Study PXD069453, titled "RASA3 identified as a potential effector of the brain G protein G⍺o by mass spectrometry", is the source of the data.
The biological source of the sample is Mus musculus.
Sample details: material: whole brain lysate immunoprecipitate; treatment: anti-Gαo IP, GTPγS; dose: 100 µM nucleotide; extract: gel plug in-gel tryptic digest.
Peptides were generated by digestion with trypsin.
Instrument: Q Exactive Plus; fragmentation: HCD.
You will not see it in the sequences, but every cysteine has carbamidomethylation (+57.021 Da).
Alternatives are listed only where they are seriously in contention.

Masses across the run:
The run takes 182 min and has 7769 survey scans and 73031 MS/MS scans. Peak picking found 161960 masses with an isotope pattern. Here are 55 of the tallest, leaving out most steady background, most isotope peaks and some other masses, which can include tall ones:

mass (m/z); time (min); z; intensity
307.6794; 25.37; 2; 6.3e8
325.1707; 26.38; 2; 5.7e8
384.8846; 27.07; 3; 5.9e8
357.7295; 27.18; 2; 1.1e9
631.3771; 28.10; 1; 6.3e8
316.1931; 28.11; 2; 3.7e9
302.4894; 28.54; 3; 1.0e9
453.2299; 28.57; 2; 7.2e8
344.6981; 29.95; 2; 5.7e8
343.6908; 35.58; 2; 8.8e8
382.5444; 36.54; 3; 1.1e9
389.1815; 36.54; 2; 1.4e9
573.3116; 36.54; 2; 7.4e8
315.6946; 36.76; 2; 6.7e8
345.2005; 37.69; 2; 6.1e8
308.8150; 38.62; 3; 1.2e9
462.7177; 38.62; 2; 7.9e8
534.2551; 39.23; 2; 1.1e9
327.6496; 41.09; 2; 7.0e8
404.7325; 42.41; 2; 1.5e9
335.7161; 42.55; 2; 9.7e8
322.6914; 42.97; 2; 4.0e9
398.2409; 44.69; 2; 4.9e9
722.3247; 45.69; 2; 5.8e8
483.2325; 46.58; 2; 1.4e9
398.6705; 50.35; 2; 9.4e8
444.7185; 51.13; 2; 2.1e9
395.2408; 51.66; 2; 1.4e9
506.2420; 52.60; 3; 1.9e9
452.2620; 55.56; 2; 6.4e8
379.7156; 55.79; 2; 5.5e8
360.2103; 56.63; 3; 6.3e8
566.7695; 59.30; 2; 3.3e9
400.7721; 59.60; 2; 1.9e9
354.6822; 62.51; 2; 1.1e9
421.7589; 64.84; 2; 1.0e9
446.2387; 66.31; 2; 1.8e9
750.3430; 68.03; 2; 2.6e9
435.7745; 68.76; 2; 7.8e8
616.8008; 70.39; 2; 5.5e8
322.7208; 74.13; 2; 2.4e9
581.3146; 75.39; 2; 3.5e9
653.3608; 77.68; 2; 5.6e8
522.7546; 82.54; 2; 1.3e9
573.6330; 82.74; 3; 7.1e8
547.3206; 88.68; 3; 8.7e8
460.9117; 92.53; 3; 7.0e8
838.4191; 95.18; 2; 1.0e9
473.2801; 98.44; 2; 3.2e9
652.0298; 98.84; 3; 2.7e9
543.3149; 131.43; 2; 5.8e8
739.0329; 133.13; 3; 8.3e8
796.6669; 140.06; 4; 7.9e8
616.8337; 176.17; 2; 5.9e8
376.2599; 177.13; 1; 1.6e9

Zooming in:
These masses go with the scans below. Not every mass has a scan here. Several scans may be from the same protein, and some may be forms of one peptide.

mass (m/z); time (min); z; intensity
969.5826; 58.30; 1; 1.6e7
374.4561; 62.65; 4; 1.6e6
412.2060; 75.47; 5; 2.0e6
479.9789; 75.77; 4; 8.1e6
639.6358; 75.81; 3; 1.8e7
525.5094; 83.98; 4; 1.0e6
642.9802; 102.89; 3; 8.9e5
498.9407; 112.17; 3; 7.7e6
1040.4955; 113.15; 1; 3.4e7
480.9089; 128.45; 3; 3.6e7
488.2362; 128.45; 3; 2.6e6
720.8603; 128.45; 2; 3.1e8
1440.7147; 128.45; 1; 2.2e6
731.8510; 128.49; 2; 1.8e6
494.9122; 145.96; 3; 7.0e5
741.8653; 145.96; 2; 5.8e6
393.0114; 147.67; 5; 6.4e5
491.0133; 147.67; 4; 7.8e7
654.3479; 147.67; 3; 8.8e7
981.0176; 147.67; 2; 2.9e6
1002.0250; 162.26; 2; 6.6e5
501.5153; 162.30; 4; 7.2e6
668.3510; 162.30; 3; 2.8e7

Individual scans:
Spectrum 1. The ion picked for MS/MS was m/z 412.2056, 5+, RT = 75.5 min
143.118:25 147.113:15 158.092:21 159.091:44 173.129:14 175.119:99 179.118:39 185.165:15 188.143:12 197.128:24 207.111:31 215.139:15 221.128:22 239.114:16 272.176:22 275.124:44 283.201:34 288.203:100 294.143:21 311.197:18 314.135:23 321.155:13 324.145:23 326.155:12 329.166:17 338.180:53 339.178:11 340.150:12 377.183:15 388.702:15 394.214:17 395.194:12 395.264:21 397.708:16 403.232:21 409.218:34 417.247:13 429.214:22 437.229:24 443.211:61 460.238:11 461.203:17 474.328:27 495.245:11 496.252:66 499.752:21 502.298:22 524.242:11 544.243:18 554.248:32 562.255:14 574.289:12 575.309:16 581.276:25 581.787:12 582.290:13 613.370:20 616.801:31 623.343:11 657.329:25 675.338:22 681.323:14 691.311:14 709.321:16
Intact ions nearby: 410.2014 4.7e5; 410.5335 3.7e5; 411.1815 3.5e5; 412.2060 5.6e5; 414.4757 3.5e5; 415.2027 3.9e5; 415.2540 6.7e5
Marked peaks: 175.119 (y1 +R) | 338.180 (y2 +Y) | 409.218 (y3 +A) | 496.252 (y4 +S) | 437.229 (y11^3+) | 554.248 (b4) | 326.155 (b5^2+ +P) | 443.211 (b7^2+ +PH) | 499.752 (b8^2+ +I) | 581.276 (b9^2+ +Y) | 616.801 (b10^2+ +A) | 158.092 (y1-NH3) | 321.155 (y2-NH3)
Likeliest peptide: RHEMPPHIYAISESAYR
Assignment confidence: near certain
Source protein: Myosin-10 (Myh10, Q61879)

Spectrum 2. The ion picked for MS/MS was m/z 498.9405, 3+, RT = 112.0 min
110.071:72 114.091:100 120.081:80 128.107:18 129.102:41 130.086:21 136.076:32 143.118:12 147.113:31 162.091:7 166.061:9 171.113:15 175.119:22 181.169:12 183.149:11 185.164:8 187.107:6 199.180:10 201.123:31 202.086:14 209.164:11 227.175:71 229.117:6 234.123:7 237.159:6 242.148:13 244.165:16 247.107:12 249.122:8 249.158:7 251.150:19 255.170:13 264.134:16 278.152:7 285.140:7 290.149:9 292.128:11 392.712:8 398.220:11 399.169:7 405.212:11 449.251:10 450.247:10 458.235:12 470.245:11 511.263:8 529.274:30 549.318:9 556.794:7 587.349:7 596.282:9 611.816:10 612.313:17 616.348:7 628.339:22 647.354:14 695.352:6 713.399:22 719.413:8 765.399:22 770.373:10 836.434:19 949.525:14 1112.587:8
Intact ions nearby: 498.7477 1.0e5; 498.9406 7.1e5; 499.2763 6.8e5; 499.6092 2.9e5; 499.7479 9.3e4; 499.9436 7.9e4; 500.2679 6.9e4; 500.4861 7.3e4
Marked peaks: 147.113 (y1 +K) | 458.235 (y4 +SSH) | 529.274 (y5 +A) | 628.339 (y6 +V) | 765.399 (y7 +H) | 836.434 (y8 +A) | 949.525 (y9 +L) | 1112.587 (y10 +Y) | 556.794 (y10^2+) | 255.170 (b2 +[Acetyl]-VI) | 129.102 (y1-H2O) | 130.086 (y1-NH3) | 511.263 (y5-H2O) | 611.816 (y11-H2O^2+) | 612.313 (y11-NH3^2+) | 237.159 (b2-H2O) | 114.091 (a1) | 227.175 (a2) | 143.118 (VA-CO internal) | 171.113 (VA internal) | 242.148 (IQ internal) | 264.134 (QY-CO internal) | 292.128 (QY internal) | 405.212 (IQY internal) | 110.071 (imm. H) | 136.076 (imm. Y)
Likeliest peptide: [Acetyl]-VIQYLAHVASSHK
Assignment confidence: likely
Source protein: Myosin-10 (Myh10, Q61879) (or a close relative), if the peptide is right

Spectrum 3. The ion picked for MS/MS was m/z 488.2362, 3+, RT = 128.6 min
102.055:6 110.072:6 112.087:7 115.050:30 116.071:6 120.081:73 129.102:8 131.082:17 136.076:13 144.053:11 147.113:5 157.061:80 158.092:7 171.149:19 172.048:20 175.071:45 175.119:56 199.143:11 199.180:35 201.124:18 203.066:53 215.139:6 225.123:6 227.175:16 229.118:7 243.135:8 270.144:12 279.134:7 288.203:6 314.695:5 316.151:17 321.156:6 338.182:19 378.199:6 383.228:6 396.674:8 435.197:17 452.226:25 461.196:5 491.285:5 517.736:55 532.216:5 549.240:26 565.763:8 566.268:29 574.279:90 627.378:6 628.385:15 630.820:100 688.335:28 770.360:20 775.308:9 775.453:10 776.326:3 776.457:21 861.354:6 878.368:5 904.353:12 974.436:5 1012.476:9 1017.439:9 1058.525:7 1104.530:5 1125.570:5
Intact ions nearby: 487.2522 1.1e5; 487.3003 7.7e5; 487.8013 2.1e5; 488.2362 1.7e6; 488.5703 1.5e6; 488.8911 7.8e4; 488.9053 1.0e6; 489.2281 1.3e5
Marked peaks: 175.119 (y1 +R) | 338.182 (y2 +Y) | 452.226 (y3 +N) | 566.268 (y4 +N) | 770.360 (y6 +GF) | 461.196 (y7^2+ +E[Cation:Na]) | 517.736 (y8^2+ +L) | 574.279 (y9^2+ +L) | 630.820 (y10^2+ +L) | 688.335 (y11^2+ +D) | 203.066 (b2 +SD) | 316.151 (b3 +L) | 158.092 (y1-NH3) | 321.156 (y2-NH3) | 435.197 (y3-NH3) | 549.240 (y4-NH3) | 904.353 (y7-NH3) | 1017.439 (y8-NH3) | 565.763 (y9-NH3^2+) | 175.071 (a2) | 199.180 (LL-CO internal) | 201.124 (DL-CO internal) | 227.175 (LL internal) | 229.118 (DL internal) | 378.199 (LLE[Cation:Na] internal) | 491.285 (LLLE[Cation:Na] internal) | 112.087 (imm. R-NH3) | 120.081 (imm. F) | 136.076 (imm. Y)
Likeliest peptide: SDLLLEGFNNYR with a sodium ion in place of a proton (+21.982 Da); the site is not settled
Assignment confidence: very likely
Source protein: Myosin-10 (Myh10, Q61879)

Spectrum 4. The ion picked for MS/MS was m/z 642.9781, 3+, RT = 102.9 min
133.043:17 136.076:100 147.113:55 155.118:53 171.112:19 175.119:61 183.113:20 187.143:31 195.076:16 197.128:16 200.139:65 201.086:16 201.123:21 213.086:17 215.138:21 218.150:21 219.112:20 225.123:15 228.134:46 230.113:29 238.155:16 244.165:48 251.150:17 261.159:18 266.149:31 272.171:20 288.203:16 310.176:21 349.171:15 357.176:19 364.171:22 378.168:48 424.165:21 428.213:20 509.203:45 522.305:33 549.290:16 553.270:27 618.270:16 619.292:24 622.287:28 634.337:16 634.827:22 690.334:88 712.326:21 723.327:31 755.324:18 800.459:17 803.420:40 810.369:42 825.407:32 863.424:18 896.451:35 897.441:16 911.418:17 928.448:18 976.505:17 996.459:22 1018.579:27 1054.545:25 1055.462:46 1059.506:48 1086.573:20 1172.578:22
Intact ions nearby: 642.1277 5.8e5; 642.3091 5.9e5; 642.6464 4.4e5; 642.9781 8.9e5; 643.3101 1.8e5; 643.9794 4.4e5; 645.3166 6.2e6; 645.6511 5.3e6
Relative to scan 1, the neutral mass is about 130.08 Da lighter. The peaks in common include that scan's y1. Shifted by that mass, divided by the ion's charge: scan 1's b4 to 424.165 (b3 here), b7^2+ to 378.168 (b6^2+ here).
Marked peaks: 175.119 (y1 +R) | 712.326 (y6) | 825.407 (y7 +I) | 896.451 (y8 +A) | 1059.506 (y9 +Y) | 1172.578 (y10 +I) | 424.165 (b3 +[Delta:H(2)C(2)]-HEM) | 618.270 (b5 +PP) | 755.324 (b6 +H) | 378.168 (b6^2+) | 136.076 (imm. Y)
Likeliest peptide: [Delta:H(2)C(2)]-HEMPPHIYAISESAYR
Assignment confidence: very likely
Source protein: Myosin-10 (Myh10, Q61879)

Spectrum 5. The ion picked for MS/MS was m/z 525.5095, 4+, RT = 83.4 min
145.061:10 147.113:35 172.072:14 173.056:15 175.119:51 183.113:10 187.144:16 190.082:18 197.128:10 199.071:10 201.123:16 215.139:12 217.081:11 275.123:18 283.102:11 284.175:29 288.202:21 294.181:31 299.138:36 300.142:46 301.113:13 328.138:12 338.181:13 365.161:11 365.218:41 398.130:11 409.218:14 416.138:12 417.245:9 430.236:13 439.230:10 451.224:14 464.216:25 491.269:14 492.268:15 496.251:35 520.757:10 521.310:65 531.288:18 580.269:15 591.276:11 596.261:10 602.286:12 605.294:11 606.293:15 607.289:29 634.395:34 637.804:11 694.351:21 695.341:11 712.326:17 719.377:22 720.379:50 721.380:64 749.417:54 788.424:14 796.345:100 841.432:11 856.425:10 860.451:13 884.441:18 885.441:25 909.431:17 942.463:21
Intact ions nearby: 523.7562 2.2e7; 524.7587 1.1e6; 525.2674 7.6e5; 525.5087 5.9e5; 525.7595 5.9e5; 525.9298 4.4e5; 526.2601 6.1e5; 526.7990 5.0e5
Relative to scan 1, this peptide measures about 42.02 Da heavier. Recurring here: that scan's y1, y2, y3 and y4. Moved by the same mass, divided by the ion's charge: scan 1's b4 to 596.261, b7^2+ to 464.216, b8^2+ to 520.757, b9^2+ to 602.286, b10^2+ to 637.804.
Marked peaks: 175.119 (y1 +R) | 338.181 (y2 +Y) | 409.218 (y3 +A) | 496.251 (y4 +S) | 712.326 (y6 +SE) | 596.261 (b4) | 464.216 (b7^2+ +PPH) | 520.757 (b8^2+ +I) | 602.286 (b9^2+ +Y) | 637.804 (b10^2+ +A) | 694.351 (b11^2+ +I) | 607.289 (y5-H2O) | 695.341 (y12-NH3^2+)
Likeliest peptide: [Delta:H(2)C(2)]-RHEM[Oxidation]PPHIYAISESAYR
Assignment confidence: toss-up
Source protein: Myosin-10 (Myh10, Q61879), if the peptide is right

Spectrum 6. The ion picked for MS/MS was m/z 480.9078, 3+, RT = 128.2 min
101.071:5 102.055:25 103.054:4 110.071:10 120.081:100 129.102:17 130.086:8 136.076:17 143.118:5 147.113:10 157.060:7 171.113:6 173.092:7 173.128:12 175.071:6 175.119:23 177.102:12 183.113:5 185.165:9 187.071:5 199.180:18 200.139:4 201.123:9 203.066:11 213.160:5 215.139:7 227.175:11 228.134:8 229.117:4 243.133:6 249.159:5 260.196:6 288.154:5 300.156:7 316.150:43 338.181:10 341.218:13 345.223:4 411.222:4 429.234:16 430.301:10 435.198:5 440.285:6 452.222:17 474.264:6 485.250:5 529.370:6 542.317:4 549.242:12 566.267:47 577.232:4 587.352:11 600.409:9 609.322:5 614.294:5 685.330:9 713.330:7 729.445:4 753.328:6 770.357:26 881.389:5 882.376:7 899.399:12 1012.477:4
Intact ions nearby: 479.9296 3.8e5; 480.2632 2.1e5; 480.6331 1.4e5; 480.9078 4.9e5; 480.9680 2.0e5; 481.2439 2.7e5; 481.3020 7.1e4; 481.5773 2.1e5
Against scan 3, the neutral mass is about 21.99 Da lighter. Shared peaks include scan 3's b2, b3, y1, y2, y3, y4 and y6.
Marked peaks: 175.119 (y1 +R) | 338.181 (y2 +Y) | 452.222 (y3 +N) | 566.267 (y4 +N) | 713.330 (y5 +F) | 770.357 (y6 +G) | 899.399 (y7 +E) | 1012.477 (y8 +L) | 203.066 (b2 +SD) | 316.150 (b3 +L) | 429.234 (b4 +L) | 542.317 (b5 +L) | 435.198 (y3-NH3) | 549.242 (y4-NH3) | 753.328 (y6-NH3) | 881.389 (y7-H2O) | 882.376 (y7-NH3) | 411.222 (b4-H2O) | 175.071 (a2) | 288.154 (a3) | 187.071 (EG internal) | 199.180 (LL-CO internal) | 201.123 (DL-CO internal) | 215.139 (LE-CO internal) | 227.175 (LL internal) | 229.117 (DL internal) | 243.133 (LE internal) | 300.156 (LEG internal) | 102.055 (imm. E) | 120.081 (imm. F) | 136.076 (imm. Y)
Likeliest peptide: SDLLLEGFNNYR
Assignment confidence: near certain
Source protein: Myosin-10 (Myh10, Q61879)
Probable second peptide in the scan: IVQVVTAEAVAVLK, charge 3, m/z 480.63; its peaks: 147.113 (y1) | 213.160 (b2) | 260.196 (y2) | 341.218 (b3) | 430.301 (y4) | 440.285 (b4) | 529.370 (y5) | 600.409 (y6) | 729.445 (y7)

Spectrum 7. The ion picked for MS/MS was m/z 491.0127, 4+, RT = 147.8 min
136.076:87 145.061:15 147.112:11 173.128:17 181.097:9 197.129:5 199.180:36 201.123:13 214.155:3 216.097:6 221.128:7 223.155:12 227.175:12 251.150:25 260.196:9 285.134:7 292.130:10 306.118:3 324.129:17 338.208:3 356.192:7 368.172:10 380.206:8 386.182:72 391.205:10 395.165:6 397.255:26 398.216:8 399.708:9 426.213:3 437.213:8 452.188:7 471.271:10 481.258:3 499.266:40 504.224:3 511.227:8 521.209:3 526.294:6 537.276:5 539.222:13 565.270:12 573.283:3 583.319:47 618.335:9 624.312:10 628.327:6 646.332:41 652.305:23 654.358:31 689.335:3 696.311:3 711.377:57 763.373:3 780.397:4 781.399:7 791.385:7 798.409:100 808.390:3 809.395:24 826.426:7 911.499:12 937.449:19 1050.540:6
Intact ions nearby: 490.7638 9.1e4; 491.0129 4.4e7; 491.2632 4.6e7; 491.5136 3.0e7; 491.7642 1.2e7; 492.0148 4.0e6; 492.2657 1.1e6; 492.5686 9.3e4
Marked peaks: 147.112 (y1 +K) | 260.196 (y2 +L) | 397.255 (y3 +H) | 526.294 (y4 +E) | 583.319 (y5 +G) | 654.358 (y6 +A) | 711.377 (y7 +G) | 356.192 (y7^2+) | 798.409 (y8 +S) | 399.708 (y8^2+) | 911.499 (y9 +L) | 386.182 (b3 +TFH) | 499.266 (b4 +I) | 646.332 (b5 +F) | 809.395 (b6 +Y) | 937.449 (b7 +Q) | 1050.540 (b8 +L) | 780.397 (y8-H2O) | 368.172 (b3-H2O) | 481.258 (b4-H2O) | 628.327 (b5-H2O) | 791.385 (b6-H2O) | 221.128 (a2) | 471.271 (a4) | 618.335 (a5) | 781.399 (a6) | 145.061 (SG internal) | 173.128 (LS-CO internal) | 199.180 (LL-CO internal) | 201.123 (LS internal) | 216.097 (SGA internal) | 223.155 (HI-CO internal) | 227.175 (LL internal) | 251.150 (HI internal) | 285.134 (FH internal) | 292.130 (YQ internal) | 306.118 (GEH-H2O internal) | 324.129 (GEH internal) | 395.165 (AGEH internal) | 398.216 (FHI internal) | 437.213 (GEHL internal) | 136.076 (imm. Y)
Likeliest peptide: TFHIFYQLLSGAGEHLK
Assignment confidence: near certain
Source protein: Myosin-10 (Myh10, Q61879)

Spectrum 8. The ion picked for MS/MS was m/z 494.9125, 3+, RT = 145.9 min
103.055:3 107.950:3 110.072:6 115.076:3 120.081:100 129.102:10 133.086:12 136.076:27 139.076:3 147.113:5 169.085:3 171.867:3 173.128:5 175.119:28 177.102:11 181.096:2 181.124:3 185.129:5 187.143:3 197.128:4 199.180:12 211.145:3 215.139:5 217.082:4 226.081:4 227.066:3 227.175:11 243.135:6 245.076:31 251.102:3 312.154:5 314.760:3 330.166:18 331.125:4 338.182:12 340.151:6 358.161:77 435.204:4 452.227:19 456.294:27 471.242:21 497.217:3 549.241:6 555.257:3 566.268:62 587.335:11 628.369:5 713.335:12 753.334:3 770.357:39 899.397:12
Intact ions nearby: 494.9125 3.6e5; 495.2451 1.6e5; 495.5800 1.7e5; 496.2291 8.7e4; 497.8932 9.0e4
Compared with scan 6, this peptide measures about 42.01 Da heavier. Shared peaks include scan 6's y1, y2, y3, y4, y5, y6 and y7. Shifted by that mass: scan 6's b2 to 245.076, b3 to 358.161, b4 to 471.242.
Marked peaks: 175.119 (y1 +R) | 338.182 (y2 +Y) | 452.227 (y3 +N) | 566.268 (y4 +N) | 713.335 (y5 +F) | 770.357 (y6 +G) | 899.397 (y7 +E) | 245.076 (b2 +[Acetyl]-SD) | 358.161 (b3 +L) | 471.242 (b4 +L) | 435.204 (y3-NH3) | 549.241 (y4-NH3) | 753.334 (y6-NH3) | 227.066 (b2-H2O) | 340.151 (b3-H2O) | 217.082 (a2) | 330.166 (a3) | 199.180 (LL-CO internal) | 215.139 (LE-CO internal) | 227.175 (LL internal) | 243.135 (LE internal) | 120.081 (imm. F) | 136.076 (imm. Y)
Likeliest peptide: [Acetyl]-SDLLLEGFNNYR
Assignment confidence: very likely
Source protein: Myosin-10 (Myh10, Q61879)

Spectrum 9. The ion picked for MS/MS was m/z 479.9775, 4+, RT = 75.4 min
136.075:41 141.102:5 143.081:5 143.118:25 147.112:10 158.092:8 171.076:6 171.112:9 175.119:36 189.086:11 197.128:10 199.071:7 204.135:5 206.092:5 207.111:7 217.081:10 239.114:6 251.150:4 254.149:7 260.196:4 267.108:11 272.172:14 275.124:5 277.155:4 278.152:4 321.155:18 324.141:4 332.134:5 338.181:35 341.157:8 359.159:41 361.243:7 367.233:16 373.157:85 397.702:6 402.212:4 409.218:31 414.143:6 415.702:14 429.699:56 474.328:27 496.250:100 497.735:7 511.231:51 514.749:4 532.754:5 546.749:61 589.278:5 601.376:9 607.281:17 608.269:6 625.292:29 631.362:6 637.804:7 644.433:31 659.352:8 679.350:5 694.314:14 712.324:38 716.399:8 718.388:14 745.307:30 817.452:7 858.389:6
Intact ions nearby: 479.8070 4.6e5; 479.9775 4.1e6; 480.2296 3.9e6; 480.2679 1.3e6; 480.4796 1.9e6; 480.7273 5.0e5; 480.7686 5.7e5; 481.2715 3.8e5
Compared with scan 4, the neutral mass is about 10.03 Da lighter. Recurring here: that scan's y1 and y6. Moved by the same mass, divided by the ion's charge: that scan's b3 to 414.143, b6 to 745.307, b6^2+ to 373.157.
Marked peaks: 175.119 (y1 +R) | 338.181 (y2 +Y) | 409.218 (y3 +A) | 496.250 (y4 +S) | 625.292 (y5 +E) | 712.324 (y6 +S) | 267.108 (b2 +HE) | 414.143 (b3 +M[Oxidation]) | 745.307 (b6 +PPH) | 373.157 (b6^2+) | 858.389 (b7 +I) | 429.699 (b7^2+) | 511.231 (b8^2+ +Y) | 341.157 (b8^3+) | 546.749 (b9^2+ +A) | 158.092 (y1-NH3) | 321.155 (y2-NH3) | 607.281 (y5-H2O) | 608.269 (y5-NH3) | 694.314 (y6-H2O) | 637.804 (b11-H2O^2+) | 239.114 (a2) | 189.086 (SE-CO internal) | 199.071 (SE-H2O internal) | 217.081 (SE internal) | 251.150 (HI internal) | 277.155 (IY internal) | 679.350 (PPHIYA internal) | 136.075 (imm. Y)
Likeliest peptide: HEM[Oxidation]PPHIYAISESAYR
Assignment confidence: near certain
Source protein: Myosin-10 (Myh10, Q61879)

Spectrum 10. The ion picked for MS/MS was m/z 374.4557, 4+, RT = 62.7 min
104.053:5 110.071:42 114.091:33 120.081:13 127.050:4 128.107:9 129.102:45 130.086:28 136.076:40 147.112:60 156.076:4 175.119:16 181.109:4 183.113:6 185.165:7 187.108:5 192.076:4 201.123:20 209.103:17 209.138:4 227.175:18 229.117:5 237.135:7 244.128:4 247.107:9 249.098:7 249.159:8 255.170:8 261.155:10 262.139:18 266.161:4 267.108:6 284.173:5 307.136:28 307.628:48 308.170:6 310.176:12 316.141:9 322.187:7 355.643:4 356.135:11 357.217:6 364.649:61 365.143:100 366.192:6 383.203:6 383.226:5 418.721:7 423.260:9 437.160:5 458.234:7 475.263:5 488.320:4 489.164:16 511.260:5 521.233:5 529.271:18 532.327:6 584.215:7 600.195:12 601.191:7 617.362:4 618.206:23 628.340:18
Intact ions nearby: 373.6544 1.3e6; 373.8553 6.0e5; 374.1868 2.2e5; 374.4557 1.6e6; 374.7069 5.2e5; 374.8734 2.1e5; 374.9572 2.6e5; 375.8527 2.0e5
Marked peaks: 147.112 (y1 +K) | 284.173 (y2 +H) | 458.234 (y4 +SS) | 529.271 (y5 +A) | 628.340 (y6 +V) | 383.203 (y7^2+ +H) | 418.721 (y8^2+ +A) | 475.263 (y9^2+ +L) | 255.170 (b2 +[Acetyl]-VI) | 383.226 (b3 +Q) | 129.102 (y1-H2O) | 130.086 (y1-NH3) | 266.161 (y2-H2O) | 511.260 (y5-H2O) | 114.091 (a1) | 227.175 (a2) | 308.170 (AHV internal) | 322.187 (LAH internal) | 110.071 (imm. H) | 136.076 (imm. Y)
Likeliest peptide: [Acetyl]-VIQYLAHVASSHK
Assignment confidence: very likely
Source protein: Myosin-10 (Myh10, Q61879) (or a close relative)

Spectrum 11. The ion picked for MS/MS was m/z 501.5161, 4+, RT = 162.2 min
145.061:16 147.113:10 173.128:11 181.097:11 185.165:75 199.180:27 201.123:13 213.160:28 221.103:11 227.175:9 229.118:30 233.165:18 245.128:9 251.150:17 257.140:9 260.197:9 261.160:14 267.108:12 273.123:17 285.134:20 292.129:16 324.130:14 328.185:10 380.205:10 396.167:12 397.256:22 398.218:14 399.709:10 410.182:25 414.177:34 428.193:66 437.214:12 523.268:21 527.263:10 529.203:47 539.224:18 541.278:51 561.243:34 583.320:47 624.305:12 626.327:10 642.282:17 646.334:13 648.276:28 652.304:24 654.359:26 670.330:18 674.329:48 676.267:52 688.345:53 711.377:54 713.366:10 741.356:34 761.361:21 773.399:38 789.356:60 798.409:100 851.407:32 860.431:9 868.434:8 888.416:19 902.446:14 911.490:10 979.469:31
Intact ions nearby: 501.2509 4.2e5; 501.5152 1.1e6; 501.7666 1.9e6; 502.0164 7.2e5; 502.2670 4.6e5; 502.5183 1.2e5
Against scan 7, the neutral mass is about 42.01 Da heavier. The peaks in common include scan 7's y2, y3, y5, y6, y7, y8, y8^2+ and y9. Moved by the same mass: that scan's b3 to 428.193, b4 to 541.278, b5 to 688.345, b6 to 851.407, b7 to 979.469.
Marked peaks: 147.113 (y1 +K) | 260.197 (y2 +L) | 397.256 (y3 +H) | 583.320 (y5 +GE) | 654.359 (y6 +A) | 711.377 (y7 +G) | 798.409 (y8 +S) | 399.709 (y8^2+) | 911.490 (y9 +L) | 428.193 (b3 +[Acetyl]-TFH) | 541.278 (b4 +I) | 688.345 (b5 +F) | 851.407 (b6 +Y) | 979.469 (b7 +Q) | 273.123 (b2-H2O) | 410.182 (b3-H2O) | 523.268 (b4-H2O) | 670.330 (b5-H2O) | 324.130 (GEH internal) | 398.218 (FHI internal) | 437.214 (GEHL internal)
Likeliest peptide: [Acetyl]-TFHIFYQLLSGAGEHLK
Assignment confidence: very likely
Source protein: Myosin-10 (Myh10, Q61879)

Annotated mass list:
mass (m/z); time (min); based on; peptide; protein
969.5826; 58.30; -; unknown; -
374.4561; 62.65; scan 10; [Acetyl]-VIQYLAHVASSHK; Myh10 (or a close relative)
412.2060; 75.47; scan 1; RHEMPPHIYAISESAYR; Myh10
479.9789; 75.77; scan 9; HEM[Oxidation]PPHIYAISESAYR; Myh10
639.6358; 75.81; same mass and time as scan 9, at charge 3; HEM[Oxidation]PPHIYAISESAYR; Myh10
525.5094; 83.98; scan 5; [Delta:H(2)C(2)]-RHEM[Oxidation]PPHIYAISESAYR (uncertain); Myh10, if the peptide is right
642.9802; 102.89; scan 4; [Delta:H(2)C(2)]-HEMPPHIYAISESAYR; Myh10
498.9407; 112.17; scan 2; [Acetyl]-VIQYLAHVASSHK (uncertain); Myh10 (or a close relative), if the peptide is right
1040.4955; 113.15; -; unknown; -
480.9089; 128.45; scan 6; SDLLLEGFNNYR; Myh10
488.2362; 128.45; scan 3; SDLLLEGFNNYR and a sodium ion in place of a proton (+21.982 Da), position not fixed by the fragments; Myh10
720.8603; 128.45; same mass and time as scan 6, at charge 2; SDLLLEGFNNYR; Myh10
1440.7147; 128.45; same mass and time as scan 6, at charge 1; SDLLLEGFNNYR; Myh10
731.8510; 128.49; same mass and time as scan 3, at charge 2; SDLLLEGFNNYR with a sodium ion in place of a proton (+21.982 Da) (unlocalised); Myh10
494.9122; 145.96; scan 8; [Acetyl]-SDLLLEGFNNYR; Myh10
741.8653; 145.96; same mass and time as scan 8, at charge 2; [Acetyl]-SDLLLEGFNNYR; Myh10
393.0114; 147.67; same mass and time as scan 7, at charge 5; TFHIFYQLLSGAGEHLK; Myh10
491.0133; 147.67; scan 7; TFHIFYQLLSGAGEHLK; Myh10
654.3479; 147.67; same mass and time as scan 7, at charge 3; TFHIFYQLLSGAGEHLK; Myh10
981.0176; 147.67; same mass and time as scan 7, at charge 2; TFHIFYQLLSGAGEHLK; Myh10
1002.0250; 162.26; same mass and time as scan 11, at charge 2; [Acetyl]-TFHIFYQLLSGAGEHLK; Myh10
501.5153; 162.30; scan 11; [Acetyl]-TFHIFYQLLSGAGEHLK; Myh10
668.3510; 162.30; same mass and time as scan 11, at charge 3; [Acetyl]-TFHIFYQLLSGAGEHLK; Myh10

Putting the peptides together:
- Scans 1, 3, 4, 6, 7, 8, 9, 10 and 11: 5 peptides of Myosin-10 (Myh10, Q61879). These scans cover residues 147-163, 191-203 and 280-308 of its 1976 residues. 1 of the peptides could also come from a close relative. Scans 2 and 5 may belong here too.